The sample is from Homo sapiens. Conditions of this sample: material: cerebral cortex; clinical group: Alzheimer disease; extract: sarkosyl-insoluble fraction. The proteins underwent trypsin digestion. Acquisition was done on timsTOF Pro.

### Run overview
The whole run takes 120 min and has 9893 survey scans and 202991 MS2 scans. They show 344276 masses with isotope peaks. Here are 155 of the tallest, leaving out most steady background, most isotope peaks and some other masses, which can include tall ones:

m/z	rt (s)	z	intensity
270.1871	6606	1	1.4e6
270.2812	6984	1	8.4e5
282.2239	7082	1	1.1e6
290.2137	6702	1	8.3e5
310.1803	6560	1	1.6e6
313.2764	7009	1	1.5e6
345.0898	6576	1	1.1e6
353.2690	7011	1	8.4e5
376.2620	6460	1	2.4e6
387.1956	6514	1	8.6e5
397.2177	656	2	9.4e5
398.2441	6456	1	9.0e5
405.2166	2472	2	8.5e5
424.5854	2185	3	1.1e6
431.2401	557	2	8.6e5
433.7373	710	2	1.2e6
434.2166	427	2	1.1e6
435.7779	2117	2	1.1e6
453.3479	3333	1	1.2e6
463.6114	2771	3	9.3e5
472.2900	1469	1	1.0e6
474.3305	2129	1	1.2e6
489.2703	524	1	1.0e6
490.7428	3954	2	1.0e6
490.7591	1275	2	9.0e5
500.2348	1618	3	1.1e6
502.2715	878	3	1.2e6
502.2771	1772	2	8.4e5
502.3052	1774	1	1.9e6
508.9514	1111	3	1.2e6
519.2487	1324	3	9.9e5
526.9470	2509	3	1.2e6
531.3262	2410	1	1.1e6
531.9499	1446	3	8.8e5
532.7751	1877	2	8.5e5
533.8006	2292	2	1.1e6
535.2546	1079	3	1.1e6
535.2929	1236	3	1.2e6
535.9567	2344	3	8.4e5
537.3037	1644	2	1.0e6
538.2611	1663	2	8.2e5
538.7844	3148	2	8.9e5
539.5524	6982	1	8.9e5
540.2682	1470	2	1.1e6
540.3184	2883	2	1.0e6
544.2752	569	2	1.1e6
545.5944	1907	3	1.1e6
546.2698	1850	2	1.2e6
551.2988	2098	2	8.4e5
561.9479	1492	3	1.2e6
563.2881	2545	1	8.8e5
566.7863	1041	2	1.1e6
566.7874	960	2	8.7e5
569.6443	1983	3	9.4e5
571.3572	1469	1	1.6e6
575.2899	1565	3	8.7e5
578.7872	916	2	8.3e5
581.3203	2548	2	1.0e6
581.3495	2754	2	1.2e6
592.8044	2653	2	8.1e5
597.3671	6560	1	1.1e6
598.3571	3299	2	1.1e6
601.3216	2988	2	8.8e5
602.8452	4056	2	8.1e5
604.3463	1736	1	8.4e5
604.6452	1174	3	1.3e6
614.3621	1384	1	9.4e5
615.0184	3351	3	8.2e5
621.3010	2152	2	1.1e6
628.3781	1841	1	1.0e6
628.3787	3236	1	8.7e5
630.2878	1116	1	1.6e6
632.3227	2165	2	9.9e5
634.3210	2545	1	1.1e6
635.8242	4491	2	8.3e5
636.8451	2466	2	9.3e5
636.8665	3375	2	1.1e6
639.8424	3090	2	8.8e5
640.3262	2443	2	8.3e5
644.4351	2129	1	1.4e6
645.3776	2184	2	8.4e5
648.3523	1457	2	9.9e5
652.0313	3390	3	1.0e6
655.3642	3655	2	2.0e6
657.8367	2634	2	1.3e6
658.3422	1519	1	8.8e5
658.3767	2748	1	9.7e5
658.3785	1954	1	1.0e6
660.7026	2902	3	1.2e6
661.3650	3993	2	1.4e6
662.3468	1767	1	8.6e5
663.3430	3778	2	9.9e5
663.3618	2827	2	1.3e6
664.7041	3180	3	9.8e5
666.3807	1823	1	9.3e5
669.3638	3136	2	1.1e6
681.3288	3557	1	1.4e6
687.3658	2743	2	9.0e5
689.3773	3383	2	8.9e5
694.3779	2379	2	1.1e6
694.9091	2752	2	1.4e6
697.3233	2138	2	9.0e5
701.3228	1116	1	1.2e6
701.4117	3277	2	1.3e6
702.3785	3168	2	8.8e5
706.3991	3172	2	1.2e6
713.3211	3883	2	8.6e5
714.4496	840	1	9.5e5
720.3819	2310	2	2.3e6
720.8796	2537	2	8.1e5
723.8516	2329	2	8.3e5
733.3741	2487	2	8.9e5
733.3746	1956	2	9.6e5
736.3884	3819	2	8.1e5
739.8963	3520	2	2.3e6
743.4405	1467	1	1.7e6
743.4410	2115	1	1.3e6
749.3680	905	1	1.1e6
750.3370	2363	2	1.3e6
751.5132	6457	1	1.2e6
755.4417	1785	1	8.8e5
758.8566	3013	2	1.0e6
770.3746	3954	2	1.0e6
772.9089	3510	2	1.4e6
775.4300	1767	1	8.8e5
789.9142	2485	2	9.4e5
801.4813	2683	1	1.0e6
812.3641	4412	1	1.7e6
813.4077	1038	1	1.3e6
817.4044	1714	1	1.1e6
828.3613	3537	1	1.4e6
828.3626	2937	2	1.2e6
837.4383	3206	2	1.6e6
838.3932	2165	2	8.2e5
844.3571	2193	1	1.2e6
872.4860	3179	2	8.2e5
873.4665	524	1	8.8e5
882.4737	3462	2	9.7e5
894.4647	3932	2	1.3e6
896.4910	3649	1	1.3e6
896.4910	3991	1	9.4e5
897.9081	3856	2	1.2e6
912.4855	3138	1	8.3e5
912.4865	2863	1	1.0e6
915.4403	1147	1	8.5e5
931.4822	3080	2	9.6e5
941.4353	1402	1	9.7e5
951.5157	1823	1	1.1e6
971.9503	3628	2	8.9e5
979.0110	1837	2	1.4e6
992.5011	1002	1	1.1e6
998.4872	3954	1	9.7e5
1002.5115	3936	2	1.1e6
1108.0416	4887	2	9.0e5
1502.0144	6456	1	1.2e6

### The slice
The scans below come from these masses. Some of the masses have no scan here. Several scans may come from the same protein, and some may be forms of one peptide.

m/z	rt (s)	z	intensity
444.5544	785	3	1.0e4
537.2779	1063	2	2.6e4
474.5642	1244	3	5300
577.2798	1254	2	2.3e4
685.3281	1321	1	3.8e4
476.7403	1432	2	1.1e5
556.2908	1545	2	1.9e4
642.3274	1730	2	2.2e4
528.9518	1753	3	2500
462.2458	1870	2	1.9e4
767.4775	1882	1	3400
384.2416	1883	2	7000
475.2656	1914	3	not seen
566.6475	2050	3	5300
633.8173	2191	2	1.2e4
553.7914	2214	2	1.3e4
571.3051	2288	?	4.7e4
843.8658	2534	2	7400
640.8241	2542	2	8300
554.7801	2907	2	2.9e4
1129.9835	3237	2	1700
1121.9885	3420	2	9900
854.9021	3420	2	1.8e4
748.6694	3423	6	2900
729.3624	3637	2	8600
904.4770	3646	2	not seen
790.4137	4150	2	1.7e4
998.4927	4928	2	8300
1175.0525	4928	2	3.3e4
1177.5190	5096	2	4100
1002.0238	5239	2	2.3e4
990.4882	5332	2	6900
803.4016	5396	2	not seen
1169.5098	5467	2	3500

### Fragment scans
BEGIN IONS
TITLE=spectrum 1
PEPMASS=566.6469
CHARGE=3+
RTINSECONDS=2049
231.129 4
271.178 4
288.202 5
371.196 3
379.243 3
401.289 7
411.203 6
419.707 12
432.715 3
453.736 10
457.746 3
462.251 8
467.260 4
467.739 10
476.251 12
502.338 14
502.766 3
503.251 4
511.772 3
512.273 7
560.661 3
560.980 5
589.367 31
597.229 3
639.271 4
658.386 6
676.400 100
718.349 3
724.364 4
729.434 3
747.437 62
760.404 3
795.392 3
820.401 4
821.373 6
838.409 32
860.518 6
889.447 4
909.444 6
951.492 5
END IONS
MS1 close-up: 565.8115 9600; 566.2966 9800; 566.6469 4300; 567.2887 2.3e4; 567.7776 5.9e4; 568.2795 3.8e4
Peptide matches:
1. LKHEDTNLASSTLLR [favoured, 80%]
2. LKHEDTNLASSTIIR [outside chance, 15%]
Peaks accounted for under the best match:
271.18 y2-NH3
288.20 y2
379.24 b3
401.29 y3
419.71 b7(2+)
467.74 b8-NH3(2+)
476.25 b8(2+)
502.34 y4
502.77 b9-H2O(2+)
503.25 b9-NH3(2+)
511.77 b9(2+)
560.98 prec-NH3(3+)
589.37 y5
658.39 y6-H2O
676.40 y6
724.36 b6
729.43 y7-H2O
747.44 y7
820.40 b7-H2O
821.37 b7-NH3
838.41 b7
860.52 y8
951.49 b8

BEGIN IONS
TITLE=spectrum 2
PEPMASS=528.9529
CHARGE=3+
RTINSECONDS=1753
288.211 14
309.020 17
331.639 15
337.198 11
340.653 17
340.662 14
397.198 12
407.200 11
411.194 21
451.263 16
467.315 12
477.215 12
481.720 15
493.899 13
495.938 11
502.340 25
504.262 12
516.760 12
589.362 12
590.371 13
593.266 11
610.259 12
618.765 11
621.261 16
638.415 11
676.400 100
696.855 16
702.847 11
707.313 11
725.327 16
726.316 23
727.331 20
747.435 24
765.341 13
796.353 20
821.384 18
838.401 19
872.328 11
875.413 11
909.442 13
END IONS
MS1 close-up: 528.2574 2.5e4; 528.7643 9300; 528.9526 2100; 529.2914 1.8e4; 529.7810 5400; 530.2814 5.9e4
Peptide matches:
1. KHEDTNLASSTLLR [probable, 85%]
Peaks accounted for:
411.19 b7-NH3(2+)
502.34 y4
589.36 y5
593.27 b5-H2O
676.40 y6
696.86 b13-H2O(2+)
707.31 b6-H2O
725.33 b6
747.44 y7
821.38 b7-NH3
838.40 b7
909.44 b8

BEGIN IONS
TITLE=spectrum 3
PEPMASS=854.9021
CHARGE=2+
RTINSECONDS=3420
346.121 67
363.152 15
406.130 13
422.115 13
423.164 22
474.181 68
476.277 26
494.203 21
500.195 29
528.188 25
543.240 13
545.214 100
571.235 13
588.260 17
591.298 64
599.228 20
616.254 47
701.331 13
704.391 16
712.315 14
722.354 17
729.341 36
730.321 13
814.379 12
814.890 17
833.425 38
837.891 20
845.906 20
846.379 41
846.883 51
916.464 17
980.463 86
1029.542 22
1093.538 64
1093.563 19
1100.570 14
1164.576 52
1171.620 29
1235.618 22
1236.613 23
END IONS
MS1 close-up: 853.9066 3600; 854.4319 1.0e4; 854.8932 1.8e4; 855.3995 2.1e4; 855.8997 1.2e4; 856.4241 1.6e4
Peptide matches:
1. C(pam)GNQAAIM(ox)ELDDTLK [secure, 99%]
Peaks accounted for:
346.12 b3
474.18 b4
476.28 y4
528.19 b5-NH3
545.21 b5
588.26 a6
591.30 y5
599.23 b6-NH3
616.25 b6
704.39 y6
712.32 b7-NH3
729.34 b7
833.43 y7
845.91 prec-H2O(2+)
846.38 prec-NH3(2+)
846.88 prec-NH3(2+) M+1
916.46 y8-CH4SO
980.46 y8
1029.54 y9-CH4SO
1093.54 y9
1164.58 y10
1171.62 y11-CH4SO
1235.62 y11
1236.61 y11 M+1

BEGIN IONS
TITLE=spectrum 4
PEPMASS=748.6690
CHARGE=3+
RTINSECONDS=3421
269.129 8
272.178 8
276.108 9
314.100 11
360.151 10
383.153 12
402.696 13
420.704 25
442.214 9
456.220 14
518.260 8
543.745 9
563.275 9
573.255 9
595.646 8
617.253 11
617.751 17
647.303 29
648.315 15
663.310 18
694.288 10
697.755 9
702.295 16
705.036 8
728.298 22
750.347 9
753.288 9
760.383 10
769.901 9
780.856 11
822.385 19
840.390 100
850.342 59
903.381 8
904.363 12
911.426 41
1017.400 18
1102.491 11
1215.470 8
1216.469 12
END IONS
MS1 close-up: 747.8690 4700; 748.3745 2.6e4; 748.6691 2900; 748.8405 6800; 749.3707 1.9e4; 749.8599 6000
Peptide matches:
1. C(pam)PVAMEEADDTVAPSSTFC(pam)K with an M+1 precursor [probable, 90%]
Peaks accounted for:
420.70 y7(2+)
442.21 b4
456.22 y8(2+)
573.26 b5
694.29 internal-PSSTFC(pam)
702.30 b6
822.39 y7-H2O
840.39 y7
911.43 y8
1017.40 b9
1215.47 b11-H2O
1216.47 b11-H2O M+1

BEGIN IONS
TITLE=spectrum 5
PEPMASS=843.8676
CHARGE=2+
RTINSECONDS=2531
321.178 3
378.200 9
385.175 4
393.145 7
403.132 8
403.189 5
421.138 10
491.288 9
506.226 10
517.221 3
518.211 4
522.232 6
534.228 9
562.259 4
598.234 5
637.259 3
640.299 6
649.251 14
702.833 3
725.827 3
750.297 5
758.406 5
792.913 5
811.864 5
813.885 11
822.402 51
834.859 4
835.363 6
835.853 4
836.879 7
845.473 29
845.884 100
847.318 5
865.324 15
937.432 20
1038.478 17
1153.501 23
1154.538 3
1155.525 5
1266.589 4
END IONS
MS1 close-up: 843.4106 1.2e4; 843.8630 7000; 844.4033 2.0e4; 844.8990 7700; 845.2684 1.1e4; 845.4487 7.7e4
Peptide matches:
1. MSDSLDTDPSM(ox)LGSSK [secure, 99%]
Peaks accounted for:
321.18 y3
378.20 y4
393.15 a4
403.13 b4-H2O
403.19 y8-NH3(2+)
421.14 b4
491.29 y5
506.23 a5
534.23 b5
649.25 b6
725.83 y14-H2O(2+)
750.30 b7
758.41 y8-CH4SO
811.86 prec-CH4SO(2+)
822.40 y8
834.86 prec-H2O(2+)
835.36 prec-H2O(2+) M+1
847.32 b8-H2O
865.32 b8
937.43 y9
1038.48 y10
1153.50 y11
1266.59 y12

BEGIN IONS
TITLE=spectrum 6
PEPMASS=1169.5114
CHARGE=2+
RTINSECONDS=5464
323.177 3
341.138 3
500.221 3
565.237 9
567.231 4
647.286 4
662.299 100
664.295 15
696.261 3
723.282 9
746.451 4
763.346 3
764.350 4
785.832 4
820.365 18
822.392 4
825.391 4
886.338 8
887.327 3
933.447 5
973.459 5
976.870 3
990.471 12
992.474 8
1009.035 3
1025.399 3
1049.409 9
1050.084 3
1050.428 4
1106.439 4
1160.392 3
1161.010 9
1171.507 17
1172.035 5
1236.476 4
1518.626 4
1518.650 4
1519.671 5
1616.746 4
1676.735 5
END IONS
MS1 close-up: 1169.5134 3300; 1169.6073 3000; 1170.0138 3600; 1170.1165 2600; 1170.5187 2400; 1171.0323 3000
Peptide matches:
1. NYMDAQYYGEIGIGTPPQC(pam)F [secure, 99%]
Peaks accounted for:
565.24 y4
662.30 y5
723.28 b6
763.35 y6
820.37 y7
886.34 b7
933.45 y8
973.46 y9-NH3
990.47 y9
1049.41 b8
1106.44 b9
1161.01 prec-NH3(2+)
1518.65 b13
1676.74 b15

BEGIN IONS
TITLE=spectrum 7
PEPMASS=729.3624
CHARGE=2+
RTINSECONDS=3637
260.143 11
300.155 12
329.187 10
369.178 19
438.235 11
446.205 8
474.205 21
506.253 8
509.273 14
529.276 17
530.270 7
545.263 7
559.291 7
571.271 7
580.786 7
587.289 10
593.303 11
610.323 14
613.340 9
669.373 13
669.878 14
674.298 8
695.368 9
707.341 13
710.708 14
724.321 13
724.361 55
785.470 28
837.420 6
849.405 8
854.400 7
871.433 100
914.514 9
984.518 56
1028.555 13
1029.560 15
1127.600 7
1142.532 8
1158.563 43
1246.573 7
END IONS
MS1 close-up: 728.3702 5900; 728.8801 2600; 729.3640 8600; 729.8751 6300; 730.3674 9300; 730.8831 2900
Peptide matches:
1. ADIC(pam)LFNTAQYK [secure, 99%]
Peaks accounted for:
300.16 b3
438.24 y3
446.21 a4
474.21 b4
509.27 y4
559.29 a5
571.27 y9-NH3(2+)
587.29 b5
593.30 y5-NH3
610.32 y5
707.34 y6-NH3
724.36 y6
854.40 y7-NH3
871.43 y7
984.52 y8
1158.56 y9

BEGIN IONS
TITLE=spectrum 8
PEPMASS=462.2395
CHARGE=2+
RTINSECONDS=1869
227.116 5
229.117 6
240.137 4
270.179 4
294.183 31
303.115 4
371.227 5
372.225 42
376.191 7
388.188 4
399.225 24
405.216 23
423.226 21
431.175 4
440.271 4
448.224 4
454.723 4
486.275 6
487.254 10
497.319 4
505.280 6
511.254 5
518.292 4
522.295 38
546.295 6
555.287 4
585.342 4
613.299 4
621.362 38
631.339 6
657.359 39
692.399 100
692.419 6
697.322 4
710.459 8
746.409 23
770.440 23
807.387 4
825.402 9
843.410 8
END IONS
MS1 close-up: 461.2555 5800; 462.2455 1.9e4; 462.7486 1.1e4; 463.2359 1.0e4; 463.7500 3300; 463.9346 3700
Peptide matches:
1. GC(pam)AVVEFK [secure, 99%]
Peaks accounted for:
229.12 internal-VE
294.18 y2
303.12 b3
376.19 internal-VEF
399.23 internal-AVVE
405.22 y3-H2O
423.23 y3
522.30 y4
621.36 y5
692.40 y6

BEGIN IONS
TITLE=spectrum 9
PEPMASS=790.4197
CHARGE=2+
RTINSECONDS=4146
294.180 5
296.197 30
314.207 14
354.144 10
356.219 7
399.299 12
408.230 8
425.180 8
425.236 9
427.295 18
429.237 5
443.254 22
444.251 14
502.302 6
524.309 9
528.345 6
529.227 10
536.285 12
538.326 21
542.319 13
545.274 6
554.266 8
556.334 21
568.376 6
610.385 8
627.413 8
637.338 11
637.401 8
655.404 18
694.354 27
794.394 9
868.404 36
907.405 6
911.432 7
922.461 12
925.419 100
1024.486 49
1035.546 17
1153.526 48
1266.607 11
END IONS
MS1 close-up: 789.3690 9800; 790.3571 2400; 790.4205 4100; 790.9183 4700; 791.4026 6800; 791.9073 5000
Peptide matches:
1. LSLLEVGC(pam)GTGANFK [secure, 99%]
Peaks accounted for:
294.18 y2
296.20 b3-H2O
314.21 b3
356.22 internal-LLE
399.30 a4
408.23 y3
427.30 b4
536.29 y5
538.33 b5-H2O
556.33 b5
637.34 y6
637.40 b6-H2O
655.40 b6
694.35 y7
868.40 y8
907.41 y9-H2O
925.42 y9
1024.49 y10
1153.53 y11
1266.61 y12

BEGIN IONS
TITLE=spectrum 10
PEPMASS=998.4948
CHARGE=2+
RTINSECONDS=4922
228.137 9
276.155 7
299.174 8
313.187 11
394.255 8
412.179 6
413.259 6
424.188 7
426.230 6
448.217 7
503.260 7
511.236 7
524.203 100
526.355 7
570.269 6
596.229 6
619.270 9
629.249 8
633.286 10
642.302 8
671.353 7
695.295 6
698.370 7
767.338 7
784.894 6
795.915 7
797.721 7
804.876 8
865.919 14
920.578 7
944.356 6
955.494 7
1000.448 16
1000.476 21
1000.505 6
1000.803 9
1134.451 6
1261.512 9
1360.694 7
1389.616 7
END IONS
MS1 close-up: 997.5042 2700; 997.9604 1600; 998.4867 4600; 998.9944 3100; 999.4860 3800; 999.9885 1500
Peptide matches: unidentified

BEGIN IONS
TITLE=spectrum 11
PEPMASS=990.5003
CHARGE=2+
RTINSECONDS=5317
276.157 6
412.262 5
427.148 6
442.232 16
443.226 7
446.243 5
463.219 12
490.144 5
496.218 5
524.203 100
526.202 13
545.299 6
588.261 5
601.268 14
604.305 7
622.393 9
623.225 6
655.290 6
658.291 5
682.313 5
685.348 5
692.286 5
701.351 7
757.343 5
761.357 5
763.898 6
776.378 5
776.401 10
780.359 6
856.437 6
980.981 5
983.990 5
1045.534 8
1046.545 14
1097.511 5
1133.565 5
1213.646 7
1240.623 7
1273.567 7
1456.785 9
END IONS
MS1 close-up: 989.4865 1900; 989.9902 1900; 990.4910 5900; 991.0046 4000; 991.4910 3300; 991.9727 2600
Peptide matches: no peptide assigned

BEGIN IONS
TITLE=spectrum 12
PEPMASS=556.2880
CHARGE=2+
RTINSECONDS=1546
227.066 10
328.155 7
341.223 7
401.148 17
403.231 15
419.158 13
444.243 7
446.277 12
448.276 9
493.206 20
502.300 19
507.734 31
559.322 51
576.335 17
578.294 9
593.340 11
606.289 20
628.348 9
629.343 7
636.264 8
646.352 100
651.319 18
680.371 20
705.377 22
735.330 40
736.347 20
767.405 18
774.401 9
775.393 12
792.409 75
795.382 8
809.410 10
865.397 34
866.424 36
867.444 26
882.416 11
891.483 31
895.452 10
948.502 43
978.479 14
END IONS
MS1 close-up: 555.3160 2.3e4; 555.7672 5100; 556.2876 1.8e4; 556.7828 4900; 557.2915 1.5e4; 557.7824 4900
Peptide matches:
1. YGVSEQTSLK [secure, 99%]
Peaks accounted for:
448.28 y4
576.34 y5
705.38 y6
774.40 y7-H2O
792.41 y7
891.48 y8
948.50 y9

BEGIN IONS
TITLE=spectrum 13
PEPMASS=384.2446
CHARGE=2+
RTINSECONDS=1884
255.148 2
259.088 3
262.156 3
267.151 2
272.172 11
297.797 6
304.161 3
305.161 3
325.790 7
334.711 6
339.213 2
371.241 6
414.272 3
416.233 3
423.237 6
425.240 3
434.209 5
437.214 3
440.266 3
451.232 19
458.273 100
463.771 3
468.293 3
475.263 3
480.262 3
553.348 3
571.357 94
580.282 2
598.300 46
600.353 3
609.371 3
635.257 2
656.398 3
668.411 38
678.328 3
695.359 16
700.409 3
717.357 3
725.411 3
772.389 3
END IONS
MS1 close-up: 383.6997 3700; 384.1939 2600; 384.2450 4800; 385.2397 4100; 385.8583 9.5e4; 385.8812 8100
Peptide matches:
1. VPISVPR [probable, 95%]
2. VPLSVPR [outside chance, 5%]
Peaks accounted for under the best match:
255.15 y2-NH3
272.17 y2
334.71 y6(2+)
371.24 y3
440.27 y4-H2O
458.27 y4
553.35 y5-H2O
571.36 y5
668.41 y6

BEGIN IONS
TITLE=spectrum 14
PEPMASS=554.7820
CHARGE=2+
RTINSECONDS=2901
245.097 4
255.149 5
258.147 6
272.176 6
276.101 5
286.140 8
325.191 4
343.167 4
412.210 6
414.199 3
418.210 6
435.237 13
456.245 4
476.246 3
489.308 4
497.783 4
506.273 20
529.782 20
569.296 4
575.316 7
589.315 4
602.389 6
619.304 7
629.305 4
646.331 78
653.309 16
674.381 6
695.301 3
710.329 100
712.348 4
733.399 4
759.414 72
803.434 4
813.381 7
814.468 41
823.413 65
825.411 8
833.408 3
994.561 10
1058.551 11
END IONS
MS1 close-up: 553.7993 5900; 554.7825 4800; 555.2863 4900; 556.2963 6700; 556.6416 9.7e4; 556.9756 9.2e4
Peptide matches:
1. DGILGM(ox)AYPR [secure, 99%]
Peaks accounted for:
255.15 y2-NH3
258.15 a3
272.18 y2
276.10 internal-GM(ox)A
286.14 b3
412.21 y7(2+)
418.21 y3-NH3
435.24 y3
456.25 b5
506.27 y4
589.32 y5-CH4SO
646.33 y6-CH4SO
653.31 y5
710.33 y6
759.41 y7-CH4SO
823.41 y7

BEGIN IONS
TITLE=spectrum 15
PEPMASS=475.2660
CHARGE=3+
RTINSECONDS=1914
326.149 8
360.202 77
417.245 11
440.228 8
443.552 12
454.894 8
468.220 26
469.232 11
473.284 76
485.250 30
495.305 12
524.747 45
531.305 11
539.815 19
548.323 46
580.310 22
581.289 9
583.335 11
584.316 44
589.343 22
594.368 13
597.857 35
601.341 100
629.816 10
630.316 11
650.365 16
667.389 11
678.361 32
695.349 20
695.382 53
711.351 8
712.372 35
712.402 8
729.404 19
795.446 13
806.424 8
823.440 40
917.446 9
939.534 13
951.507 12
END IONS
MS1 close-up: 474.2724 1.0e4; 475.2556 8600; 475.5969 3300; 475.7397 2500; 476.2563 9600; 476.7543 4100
Peptide matches:
1. DNVRPLQQLGQR [secure, 99%]
Peaks accounted for:
360.20 y3
468.22 b4-NH3
473.28 y4
485.25 b4
495.31 internal-RPLQ
539.82 y9-NH3(2+)
548.32 y9(2+)
584.32 y5-NH3
589.34 y10-NH3(2+)
597.86 y10(2+)
601.34 y5
667.39 a6
678.36 b6-NH3
695.38 b6
712.37 y6-NH3
729.40 y6
795.45 a7
806.42 b7-NH3
823.44 b7
939.53 y8
951.51 b8

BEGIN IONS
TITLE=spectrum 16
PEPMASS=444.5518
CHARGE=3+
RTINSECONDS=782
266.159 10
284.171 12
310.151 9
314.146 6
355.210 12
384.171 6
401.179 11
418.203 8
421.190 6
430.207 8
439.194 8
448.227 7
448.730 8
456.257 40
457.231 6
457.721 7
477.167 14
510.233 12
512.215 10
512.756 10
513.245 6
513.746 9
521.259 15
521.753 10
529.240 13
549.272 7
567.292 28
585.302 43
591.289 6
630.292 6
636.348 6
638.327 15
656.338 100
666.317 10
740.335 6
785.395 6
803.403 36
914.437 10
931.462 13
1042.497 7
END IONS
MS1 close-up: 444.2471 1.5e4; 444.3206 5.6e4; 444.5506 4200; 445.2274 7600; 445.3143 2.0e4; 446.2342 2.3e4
Peptide matches:
1. NSAQQFAETAHK [secure, 99%]
Peaks accounted for:
284.17 y2
310.15 internal-TAH
355.21 y3
401.18 b4
439.19 internal-ETAH
456.26 y4
457.23 y8-H2O(2+)
457.72 y8-NH3(2+)
512.22 b5-NH3
521.26 y9-H2O(2+)
521.75 y9-NH3(2+)
529.24 b5
567.29 y5-H2O
585.30 y5
638.33 y6-H2O
656.34 y6
785.40 y7-H2O
803.40 y7
914.44 y8-NH3
931.46 y8
1042.50 y9-NH3

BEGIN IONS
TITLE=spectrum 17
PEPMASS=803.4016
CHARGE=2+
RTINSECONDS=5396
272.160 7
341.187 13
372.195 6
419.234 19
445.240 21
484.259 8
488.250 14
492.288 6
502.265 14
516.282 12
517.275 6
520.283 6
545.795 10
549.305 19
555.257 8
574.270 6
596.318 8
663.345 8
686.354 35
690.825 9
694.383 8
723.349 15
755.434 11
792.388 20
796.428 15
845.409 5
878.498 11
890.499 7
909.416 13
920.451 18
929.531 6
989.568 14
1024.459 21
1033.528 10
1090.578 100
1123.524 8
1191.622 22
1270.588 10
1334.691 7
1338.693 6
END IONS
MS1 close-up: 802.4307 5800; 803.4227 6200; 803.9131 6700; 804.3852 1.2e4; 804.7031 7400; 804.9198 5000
Peptide matches:
1. (pyro)-ELFSNLQEFAGPSGK [favoured, 70%]
Peaks accounted for:
372.20 b3
445.24 y5
516.28 y6
517.28 y10(2+)
555.26 b5-H2O
663.35 y7
686.35 b6
792.39 y8
920.45 y9
1033.53 y10

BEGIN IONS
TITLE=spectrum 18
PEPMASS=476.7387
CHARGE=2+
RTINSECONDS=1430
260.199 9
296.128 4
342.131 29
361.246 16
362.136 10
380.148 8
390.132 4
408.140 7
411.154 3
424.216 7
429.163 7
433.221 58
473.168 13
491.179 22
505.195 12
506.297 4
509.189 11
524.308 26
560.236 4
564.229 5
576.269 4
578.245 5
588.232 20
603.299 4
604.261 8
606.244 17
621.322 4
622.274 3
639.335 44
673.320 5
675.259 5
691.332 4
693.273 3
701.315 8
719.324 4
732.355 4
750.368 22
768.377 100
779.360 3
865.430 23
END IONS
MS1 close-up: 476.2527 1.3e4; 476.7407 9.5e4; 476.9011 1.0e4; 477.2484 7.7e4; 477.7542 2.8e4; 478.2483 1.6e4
Peptide matches:
1. SPEDYTLK [secure, 99%]
Peaks accounted for:
260.20 y2
296.13 b3-H2O
342.13 internal-PED
361.25 y3
362.14 internal-DYT-H2O
380.15 internal-DYT
390.13 internal-EDY-H2O
408.14 internal-EDY
411.15 b4-H2O
424.22 y7-H2O(2+)
429.16 b4
433.22 y7(2+)
505.20 internal-PEDY
506.30 y4-H2O
509.19 internal-EDYT
524.31 y4
606.24 internal-PEDYT
621.32 y5-H2O
639.34 y5
675.26 b6-H2O
693.27 b6
719.32 internal-PEDYTL
750.37 y6-H2O
768.38 y6
865.43 y7

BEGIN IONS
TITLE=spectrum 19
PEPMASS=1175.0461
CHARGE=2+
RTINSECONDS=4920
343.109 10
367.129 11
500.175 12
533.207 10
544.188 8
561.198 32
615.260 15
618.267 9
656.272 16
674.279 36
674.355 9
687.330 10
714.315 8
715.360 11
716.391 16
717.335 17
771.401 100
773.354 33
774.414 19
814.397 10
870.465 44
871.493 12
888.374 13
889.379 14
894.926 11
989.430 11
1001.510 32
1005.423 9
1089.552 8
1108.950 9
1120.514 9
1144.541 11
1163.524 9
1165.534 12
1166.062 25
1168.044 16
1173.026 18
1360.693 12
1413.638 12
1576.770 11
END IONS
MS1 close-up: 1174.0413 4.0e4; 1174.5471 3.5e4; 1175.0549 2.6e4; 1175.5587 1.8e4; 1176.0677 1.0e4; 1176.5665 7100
Peptide matches: unassigned

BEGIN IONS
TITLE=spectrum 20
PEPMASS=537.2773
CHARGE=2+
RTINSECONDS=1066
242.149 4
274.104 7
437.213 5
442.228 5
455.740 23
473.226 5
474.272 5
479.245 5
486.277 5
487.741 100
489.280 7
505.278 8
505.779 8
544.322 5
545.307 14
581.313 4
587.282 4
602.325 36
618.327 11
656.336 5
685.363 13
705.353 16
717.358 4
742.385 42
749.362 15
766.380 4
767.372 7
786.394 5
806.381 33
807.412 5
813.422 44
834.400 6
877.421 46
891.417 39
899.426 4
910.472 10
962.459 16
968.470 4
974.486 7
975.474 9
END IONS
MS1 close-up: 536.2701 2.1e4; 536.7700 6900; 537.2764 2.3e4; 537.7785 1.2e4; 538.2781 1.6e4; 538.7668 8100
Peptide matches:
1. VPAGM(ox)GAGLER [secure, 99%]
Peaks accounted for:
242.15 internal-AGL
455.74 y10-CH4SO(2+)
474.27 y4
487.74 y10(2+)
505.28 prec-CH4SO(2+)
505.78 prec-CH4SO(2+) M+1
545.31 y5
602.33 y6
685.36 y7-CH4SO
742.39 y8-CH4SO
749.36 y7
806.38 y8
813.42 y9-CH4SO
877.42 y9
899.43 b10
910.47 y10-CH4SO
974.49 y10

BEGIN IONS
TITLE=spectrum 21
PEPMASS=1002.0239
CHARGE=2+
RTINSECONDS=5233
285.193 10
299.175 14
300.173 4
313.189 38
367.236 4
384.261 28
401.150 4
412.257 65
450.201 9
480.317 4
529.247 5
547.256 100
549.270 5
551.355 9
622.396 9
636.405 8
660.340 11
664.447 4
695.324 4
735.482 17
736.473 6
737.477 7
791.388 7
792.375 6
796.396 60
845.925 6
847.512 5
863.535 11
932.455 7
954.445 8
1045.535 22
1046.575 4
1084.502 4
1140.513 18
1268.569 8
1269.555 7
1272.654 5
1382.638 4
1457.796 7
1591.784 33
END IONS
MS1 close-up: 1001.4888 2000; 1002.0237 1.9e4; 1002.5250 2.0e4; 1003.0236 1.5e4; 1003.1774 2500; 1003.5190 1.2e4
Peptide matches:
1. AIGAVPLIQGEYMIPC(pam)EK [secure, 99%]
Peaks accounted for:
285.19 a4
299.18 internal-IQG
313.19 b4
384.26 a5
401.15 internal-PC(pam)E
412.26 b5
450.20 y3
529.25 y4-H2O
547.26 y4
622.40 b7
660.34 y5
735.48 b8
791.39 y6
796.40 y13(2+)
845.93 y14(2+)
863.54 b9
954.45 y7
1140.51 y9
1268.57 y10
1591.78 y13

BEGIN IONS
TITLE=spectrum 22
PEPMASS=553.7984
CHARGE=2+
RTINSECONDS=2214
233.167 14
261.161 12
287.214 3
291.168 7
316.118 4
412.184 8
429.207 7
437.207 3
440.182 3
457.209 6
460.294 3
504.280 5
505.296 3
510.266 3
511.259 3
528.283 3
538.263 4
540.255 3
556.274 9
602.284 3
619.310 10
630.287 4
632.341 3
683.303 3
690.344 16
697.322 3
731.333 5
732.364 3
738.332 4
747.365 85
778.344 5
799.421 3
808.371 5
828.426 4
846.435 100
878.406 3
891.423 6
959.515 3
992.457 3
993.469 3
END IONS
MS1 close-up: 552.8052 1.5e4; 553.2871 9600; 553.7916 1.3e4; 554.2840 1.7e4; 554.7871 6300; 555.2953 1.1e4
Peptide matches:
1. FIVGADNVGSK [secure, 99%]
Peaks accounted for:
233.17 a2
261.16 b2
291.17 y3
504.28 y5
602.28 y6-NH3
619.31 y6
690.34 y7
747.37 y8
828.43 y9-H2O
846.44 y9
959.52 y10

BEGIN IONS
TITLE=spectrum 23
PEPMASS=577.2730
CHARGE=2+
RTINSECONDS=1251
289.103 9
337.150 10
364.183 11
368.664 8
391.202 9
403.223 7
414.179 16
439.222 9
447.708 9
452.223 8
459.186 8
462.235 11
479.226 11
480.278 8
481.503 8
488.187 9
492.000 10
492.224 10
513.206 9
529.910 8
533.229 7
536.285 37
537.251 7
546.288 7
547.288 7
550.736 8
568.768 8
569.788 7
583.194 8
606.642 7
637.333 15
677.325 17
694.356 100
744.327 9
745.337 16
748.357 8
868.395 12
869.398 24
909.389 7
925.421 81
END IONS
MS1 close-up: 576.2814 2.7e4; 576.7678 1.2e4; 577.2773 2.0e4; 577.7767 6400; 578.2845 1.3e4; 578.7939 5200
Relative to scan 9, the neutral mass is about 426.29 Da lighter. The peaks in common include scan 9's y5, y6, y7, y8 and y9.
Peptide matches:
1. EVGC(pam)GTGANFK [secure, 99%]
Peaks accounted for:
391.20 y3-NH3
462.24 y4-NH3
536.29 y5
637.33 y6
677.33 y7-NH3
694.36 y7
868.40 y8
925.42 y9

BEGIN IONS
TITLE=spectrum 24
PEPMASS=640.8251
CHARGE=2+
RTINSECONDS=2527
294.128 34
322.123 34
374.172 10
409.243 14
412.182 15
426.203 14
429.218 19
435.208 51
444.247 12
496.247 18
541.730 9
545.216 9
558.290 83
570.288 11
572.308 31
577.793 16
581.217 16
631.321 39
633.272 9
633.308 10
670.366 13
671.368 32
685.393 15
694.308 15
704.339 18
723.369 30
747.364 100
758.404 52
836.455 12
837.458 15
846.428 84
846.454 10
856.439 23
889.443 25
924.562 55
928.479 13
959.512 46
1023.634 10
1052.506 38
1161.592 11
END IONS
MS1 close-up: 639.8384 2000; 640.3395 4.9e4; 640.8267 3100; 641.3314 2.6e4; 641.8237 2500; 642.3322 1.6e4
Relative to scan 22, this peptide measures about 174.05 Da heavier. The peaks in common include that scan's y8, y9 and y10. Moved by the same mass: scan 22's b2 to 435.21 (b3 here).
Peptide matches:
1. C(pam)FIVGADNVGSK [favoured, 80%]
Peaks accounted for:
294.13 a2
322.12 b2
435.21 b3
747.36 y8
846.43 y9
959.51 y10
Further peaks fit a co-eluting peptide: QVYMSLPQGEK (2+), giving y5 558.29, y6 671.37, y7 758.40, y8 889.44, y9 1052.51

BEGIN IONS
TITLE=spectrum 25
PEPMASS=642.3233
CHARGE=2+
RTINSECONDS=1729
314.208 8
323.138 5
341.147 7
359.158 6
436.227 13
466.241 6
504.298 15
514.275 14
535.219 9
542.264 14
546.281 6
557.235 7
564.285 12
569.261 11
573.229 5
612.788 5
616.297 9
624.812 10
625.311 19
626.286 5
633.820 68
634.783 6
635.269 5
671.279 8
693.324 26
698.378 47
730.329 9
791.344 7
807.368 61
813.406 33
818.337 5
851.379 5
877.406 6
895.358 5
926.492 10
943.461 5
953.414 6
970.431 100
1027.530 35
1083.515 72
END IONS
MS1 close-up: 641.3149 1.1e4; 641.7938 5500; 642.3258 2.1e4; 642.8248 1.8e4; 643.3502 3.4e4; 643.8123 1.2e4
Peptide matches:
1. TVIYNEQMASK [secure, 99%]
Peaks accounted for:
314.21 b3
436.23 y4
535.22 internal-YNEQ
542.26 y9(2+)
564.29 y5
693.32 y6
807.37 y7
953.41 y8-NH3
970.43 y8
1083.52 y9

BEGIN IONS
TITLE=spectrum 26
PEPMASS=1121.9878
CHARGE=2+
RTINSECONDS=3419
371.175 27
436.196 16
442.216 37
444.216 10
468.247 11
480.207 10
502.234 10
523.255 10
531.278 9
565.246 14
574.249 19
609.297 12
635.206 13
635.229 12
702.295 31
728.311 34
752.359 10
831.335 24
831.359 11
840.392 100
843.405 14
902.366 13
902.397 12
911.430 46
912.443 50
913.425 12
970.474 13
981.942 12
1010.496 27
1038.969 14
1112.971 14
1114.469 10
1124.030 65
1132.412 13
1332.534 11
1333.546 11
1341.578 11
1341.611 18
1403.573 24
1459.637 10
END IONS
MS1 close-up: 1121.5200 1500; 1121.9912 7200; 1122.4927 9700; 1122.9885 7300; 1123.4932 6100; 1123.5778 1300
Peptide matches:
1. C(pam)PVAMEEADDTVAPSSTFC(pam)K [probable, 90%]
Peaks accounted for:
371.18 b3
442.22 b4
702.30 b6
831.34 b7
840.39 y7
902.37 b8
911.43 y8
1010.50 y9
1112.97 prec-H2O(2+)
1132.41 b10
1332.53 b12
1333.55 b12 M+1
1341.61 y12
1403.57 b13

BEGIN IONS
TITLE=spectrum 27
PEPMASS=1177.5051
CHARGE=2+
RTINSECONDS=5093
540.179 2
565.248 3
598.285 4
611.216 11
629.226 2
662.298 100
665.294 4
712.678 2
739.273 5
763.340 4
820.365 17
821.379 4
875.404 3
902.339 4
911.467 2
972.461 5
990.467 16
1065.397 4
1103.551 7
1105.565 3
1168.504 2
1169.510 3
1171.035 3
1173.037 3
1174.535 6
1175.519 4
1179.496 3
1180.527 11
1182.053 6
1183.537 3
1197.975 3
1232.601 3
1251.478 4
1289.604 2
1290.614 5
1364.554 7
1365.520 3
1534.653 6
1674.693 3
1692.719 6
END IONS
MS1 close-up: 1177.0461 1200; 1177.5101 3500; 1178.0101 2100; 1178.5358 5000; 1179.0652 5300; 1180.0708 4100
Compared with scan 6, this peptide measures about 15.99 Da heavier. Shared peaks include scan 6's y4, y5, y6, y7 and y9. Shifted by that mass: scan 6's b6 to 739.27, b7 to 902.34, b8 to 1065.40, b13 to 1534.65, b15 to 1692.72.
Peptide matches:
1. NYM(ox)DAQYYGEIGIGTPPQC(pam)F [secure, 99%]
Peaks accounted for:
540.18 b4
565.25 y4
611.22 b5
662.30 y5
739.27 b6
763.34 y6
820.37 y7
902.34 b7
972.46 y9-H2O
990.47 y9
1065.40 b8
1103.55 y10
1168.50 prec-H2O(2+)
1232.60 y11
1251.48 b10
1289.60 y12
1364.55 b11
1534.65 b13
1674.69 b15-H2O
1692.72 b15

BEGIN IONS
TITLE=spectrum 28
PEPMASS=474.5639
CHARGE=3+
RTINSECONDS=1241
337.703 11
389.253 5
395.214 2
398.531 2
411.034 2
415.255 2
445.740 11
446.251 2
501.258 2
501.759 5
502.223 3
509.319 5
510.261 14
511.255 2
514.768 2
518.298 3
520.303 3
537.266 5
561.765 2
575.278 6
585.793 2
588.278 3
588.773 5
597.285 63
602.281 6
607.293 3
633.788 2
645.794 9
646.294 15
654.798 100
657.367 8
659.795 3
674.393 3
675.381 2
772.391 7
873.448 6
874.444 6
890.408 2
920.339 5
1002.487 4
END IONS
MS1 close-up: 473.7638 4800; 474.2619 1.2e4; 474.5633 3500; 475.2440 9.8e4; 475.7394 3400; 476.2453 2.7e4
Peptide matches:
1. LDC(pam)ETDREITR [secure, 99%]
Peaks accounted for:
337.70 y5(2+)
389.25 y3
395.21 y6(2+)
445.74 y7(2+)
510.26 y8(2+)
518.30 y4
588.28 y9-H2O(2+)
588.77 y9-NH3(2+)
597.29 y9(2+)
645.79 y10-H2O(2+)
646.29 y10-NH3(2+)
654.80 y10(2+)
657.37 y5-NH3
674.39 y5
772.39 y6-NH3
873.45 y7-NH3
874.44 y7-NH3 M+1
1002.49 y8-NH3

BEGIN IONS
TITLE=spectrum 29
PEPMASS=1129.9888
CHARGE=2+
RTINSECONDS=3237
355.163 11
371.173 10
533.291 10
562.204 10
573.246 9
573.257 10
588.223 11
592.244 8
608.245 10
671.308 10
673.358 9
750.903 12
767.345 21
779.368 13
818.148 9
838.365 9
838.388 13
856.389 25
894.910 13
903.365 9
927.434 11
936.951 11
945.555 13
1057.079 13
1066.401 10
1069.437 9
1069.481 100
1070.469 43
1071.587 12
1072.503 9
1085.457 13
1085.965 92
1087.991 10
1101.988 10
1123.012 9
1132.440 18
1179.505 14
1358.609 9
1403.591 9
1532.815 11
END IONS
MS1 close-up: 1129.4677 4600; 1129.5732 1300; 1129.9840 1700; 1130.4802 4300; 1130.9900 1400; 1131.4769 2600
Peptide matches: unknown

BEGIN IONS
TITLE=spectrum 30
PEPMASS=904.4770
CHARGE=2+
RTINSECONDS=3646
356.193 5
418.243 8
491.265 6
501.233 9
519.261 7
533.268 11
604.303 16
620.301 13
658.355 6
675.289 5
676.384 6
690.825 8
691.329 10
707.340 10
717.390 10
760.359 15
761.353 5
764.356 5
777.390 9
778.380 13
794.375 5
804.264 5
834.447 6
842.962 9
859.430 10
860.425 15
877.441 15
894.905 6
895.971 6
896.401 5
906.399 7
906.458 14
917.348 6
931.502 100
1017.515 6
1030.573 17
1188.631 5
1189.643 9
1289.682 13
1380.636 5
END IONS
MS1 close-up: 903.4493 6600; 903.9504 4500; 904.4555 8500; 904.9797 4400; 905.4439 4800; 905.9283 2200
Peptide matches:
1. IQNYTSAVPGTC(pam)LTIR [secure, 99%]
Peaks accounted for:
356.19 b3
491.27 a4
519.26 b4
620.30 b5
676.38 y5
707.34 b6
760.36 b7-H2O
761.35 b7-NH3
778.38 b7
834.45 y7
859.43 b8-H2O
860.43 b8-NH3
877.44 b8
895.97 prec-NH3(2+)
931.50 y8
1030.57 y9
1188.63 y11
1289.68 y12

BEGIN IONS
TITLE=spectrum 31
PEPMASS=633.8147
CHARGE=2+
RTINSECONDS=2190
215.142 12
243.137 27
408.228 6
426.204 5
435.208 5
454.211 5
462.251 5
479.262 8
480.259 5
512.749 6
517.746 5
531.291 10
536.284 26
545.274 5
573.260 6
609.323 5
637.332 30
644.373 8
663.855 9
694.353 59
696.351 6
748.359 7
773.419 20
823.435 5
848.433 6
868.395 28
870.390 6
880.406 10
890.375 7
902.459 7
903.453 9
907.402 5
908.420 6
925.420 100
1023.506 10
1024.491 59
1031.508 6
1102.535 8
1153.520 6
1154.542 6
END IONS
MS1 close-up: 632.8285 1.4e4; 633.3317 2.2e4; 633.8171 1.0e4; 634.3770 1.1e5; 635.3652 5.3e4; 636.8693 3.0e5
Against scan 23, the neutral mass is about 113.08 Da heavier. Shared peaks include scan 23's y5, y6, y7, y8 and y9.
Peptide matches:
1. LEVGC(pam)GTGANFK [secure, 99%]
Peaks accounted for:
215.14 a2
243.14 b2
408.23 y3
454.21 y9-H2O(2+)
479.26 y4
512.75 y10(2+)
536.28 y5
637.33 y6
694.35 y7
868.40 y8
907.40 y9-H2O
925.42 y9
1024.49 y10

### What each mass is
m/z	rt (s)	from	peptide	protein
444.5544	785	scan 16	NSAQQFAETAHK	STXBP6
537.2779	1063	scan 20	VPAGM(ox)GAGLER	HNRNPM
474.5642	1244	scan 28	LDC(pam)ETDREITR	RAB12
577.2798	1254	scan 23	EVGC(pam)GTGANFK	TMT1A
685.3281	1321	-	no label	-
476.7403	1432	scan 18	SPEDYTLK	CTSD
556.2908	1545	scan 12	YGVSEQTSLK	ARHGAP21
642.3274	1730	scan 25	TVIYNEQMASK	TMT1A
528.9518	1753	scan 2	KHEDTNLASSTLLR	ARRB1 (or a close relative)
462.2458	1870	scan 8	GC(pam)AVVEFK	HNRNPM
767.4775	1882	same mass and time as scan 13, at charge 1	VPISVPR	SNX27 (or a close relative)
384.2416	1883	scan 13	VPISVPR	SNX27 (or a close relative)
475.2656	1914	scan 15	DNVRPLQQLGQR	CA4
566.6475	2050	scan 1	LKHEDTNLASSTLLR (I or L uncertain)	ARRB1 (or a close relative)
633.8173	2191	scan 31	LEVGC(pam)GTGANFK	TMT1A
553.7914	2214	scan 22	FIVGADNVGSK	RPLP0 (or a close relative)
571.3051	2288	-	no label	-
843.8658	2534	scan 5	MSDSLDTDPSM(ox)LGSSK	RAB3B
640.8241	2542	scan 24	C(pam)FIVGADNVGSK (uncertain)	RPLP0 (or a close relative), if the peptide is right
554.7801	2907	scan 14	DGILGM(ox)AYPR	CTSD
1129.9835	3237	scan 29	no label	-
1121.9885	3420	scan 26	C(pam)PVAMEEADDTVAPSSTFC(pam)K	ARRB1
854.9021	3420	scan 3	C(pam)GNQAAIM(ox)ELDDTLK	PPP2CA (or a close relative)
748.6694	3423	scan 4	C(pam)PVAMEEADDTVAPSSTFC(pam)K with an M+1 precursor	ARRB1
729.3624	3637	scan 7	ADIC(pam)LFNTAQYK	ARRB1
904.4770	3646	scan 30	IQNYTSAVPGTC(pam)LTIR	SNX27
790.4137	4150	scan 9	LSLLEVGC(pam)GTGANFK	TMT1A
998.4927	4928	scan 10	no label	-
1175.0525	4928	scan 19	no label	-
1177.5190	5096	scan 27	NYM(ox)DAQYYGEIGIGTPPQC(pam)F	CTSD
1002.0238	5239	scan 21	AIGAVPLIQGEYMIPC(pam)EK	CTSD
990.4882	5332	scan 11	no label	-
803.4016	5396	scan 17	(pyro)-ELFSNLQEFAGPSGK (uncertain)	TMT1A, if the peptide is right
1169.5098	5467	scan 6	NYMDAQYYGEIGIGTPPQC(pam)F	CTSD

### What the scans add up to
- Scans 1, 2, 4, 7 and 26: 4 peptides of Beta-arrestin-1 (ARRB1, P49407). These scans cover residues 239-270 and 293-307 of its 418 residues. 2 of the peptides could also come from a close relative.
- Scans 6, 14, 18, 21 and 27: 4 peptides of Cathepsin D (CTSD, P07339). These scans cover residues 73-92, 196-205, 314-331 and 350-357 of its 412 residues.
- Scans 8 and 20: 2 peptides of Heterogeneous nuclear ribonucleoprotein M (HNRNPM, P52272). These scans cover residues 113-120 and 533-543 of its 730 residues.
- Scans 9, 23, 25 and 31: 4 peptides of Thiol S-methyltransferase TMT1A (TMT1A, Q9H8H3). These scans cover residues 44-54 and 72-86 of its 244 residues. Scan 17 may belong here too.
- Scans 13 and 30: 2 peptides of Sorting nexin-27 (SNX27, Q96L92). These scans cover residues 163-169 and 343-358 of its 541 residues. 1 of the peptides could also come from a close relative.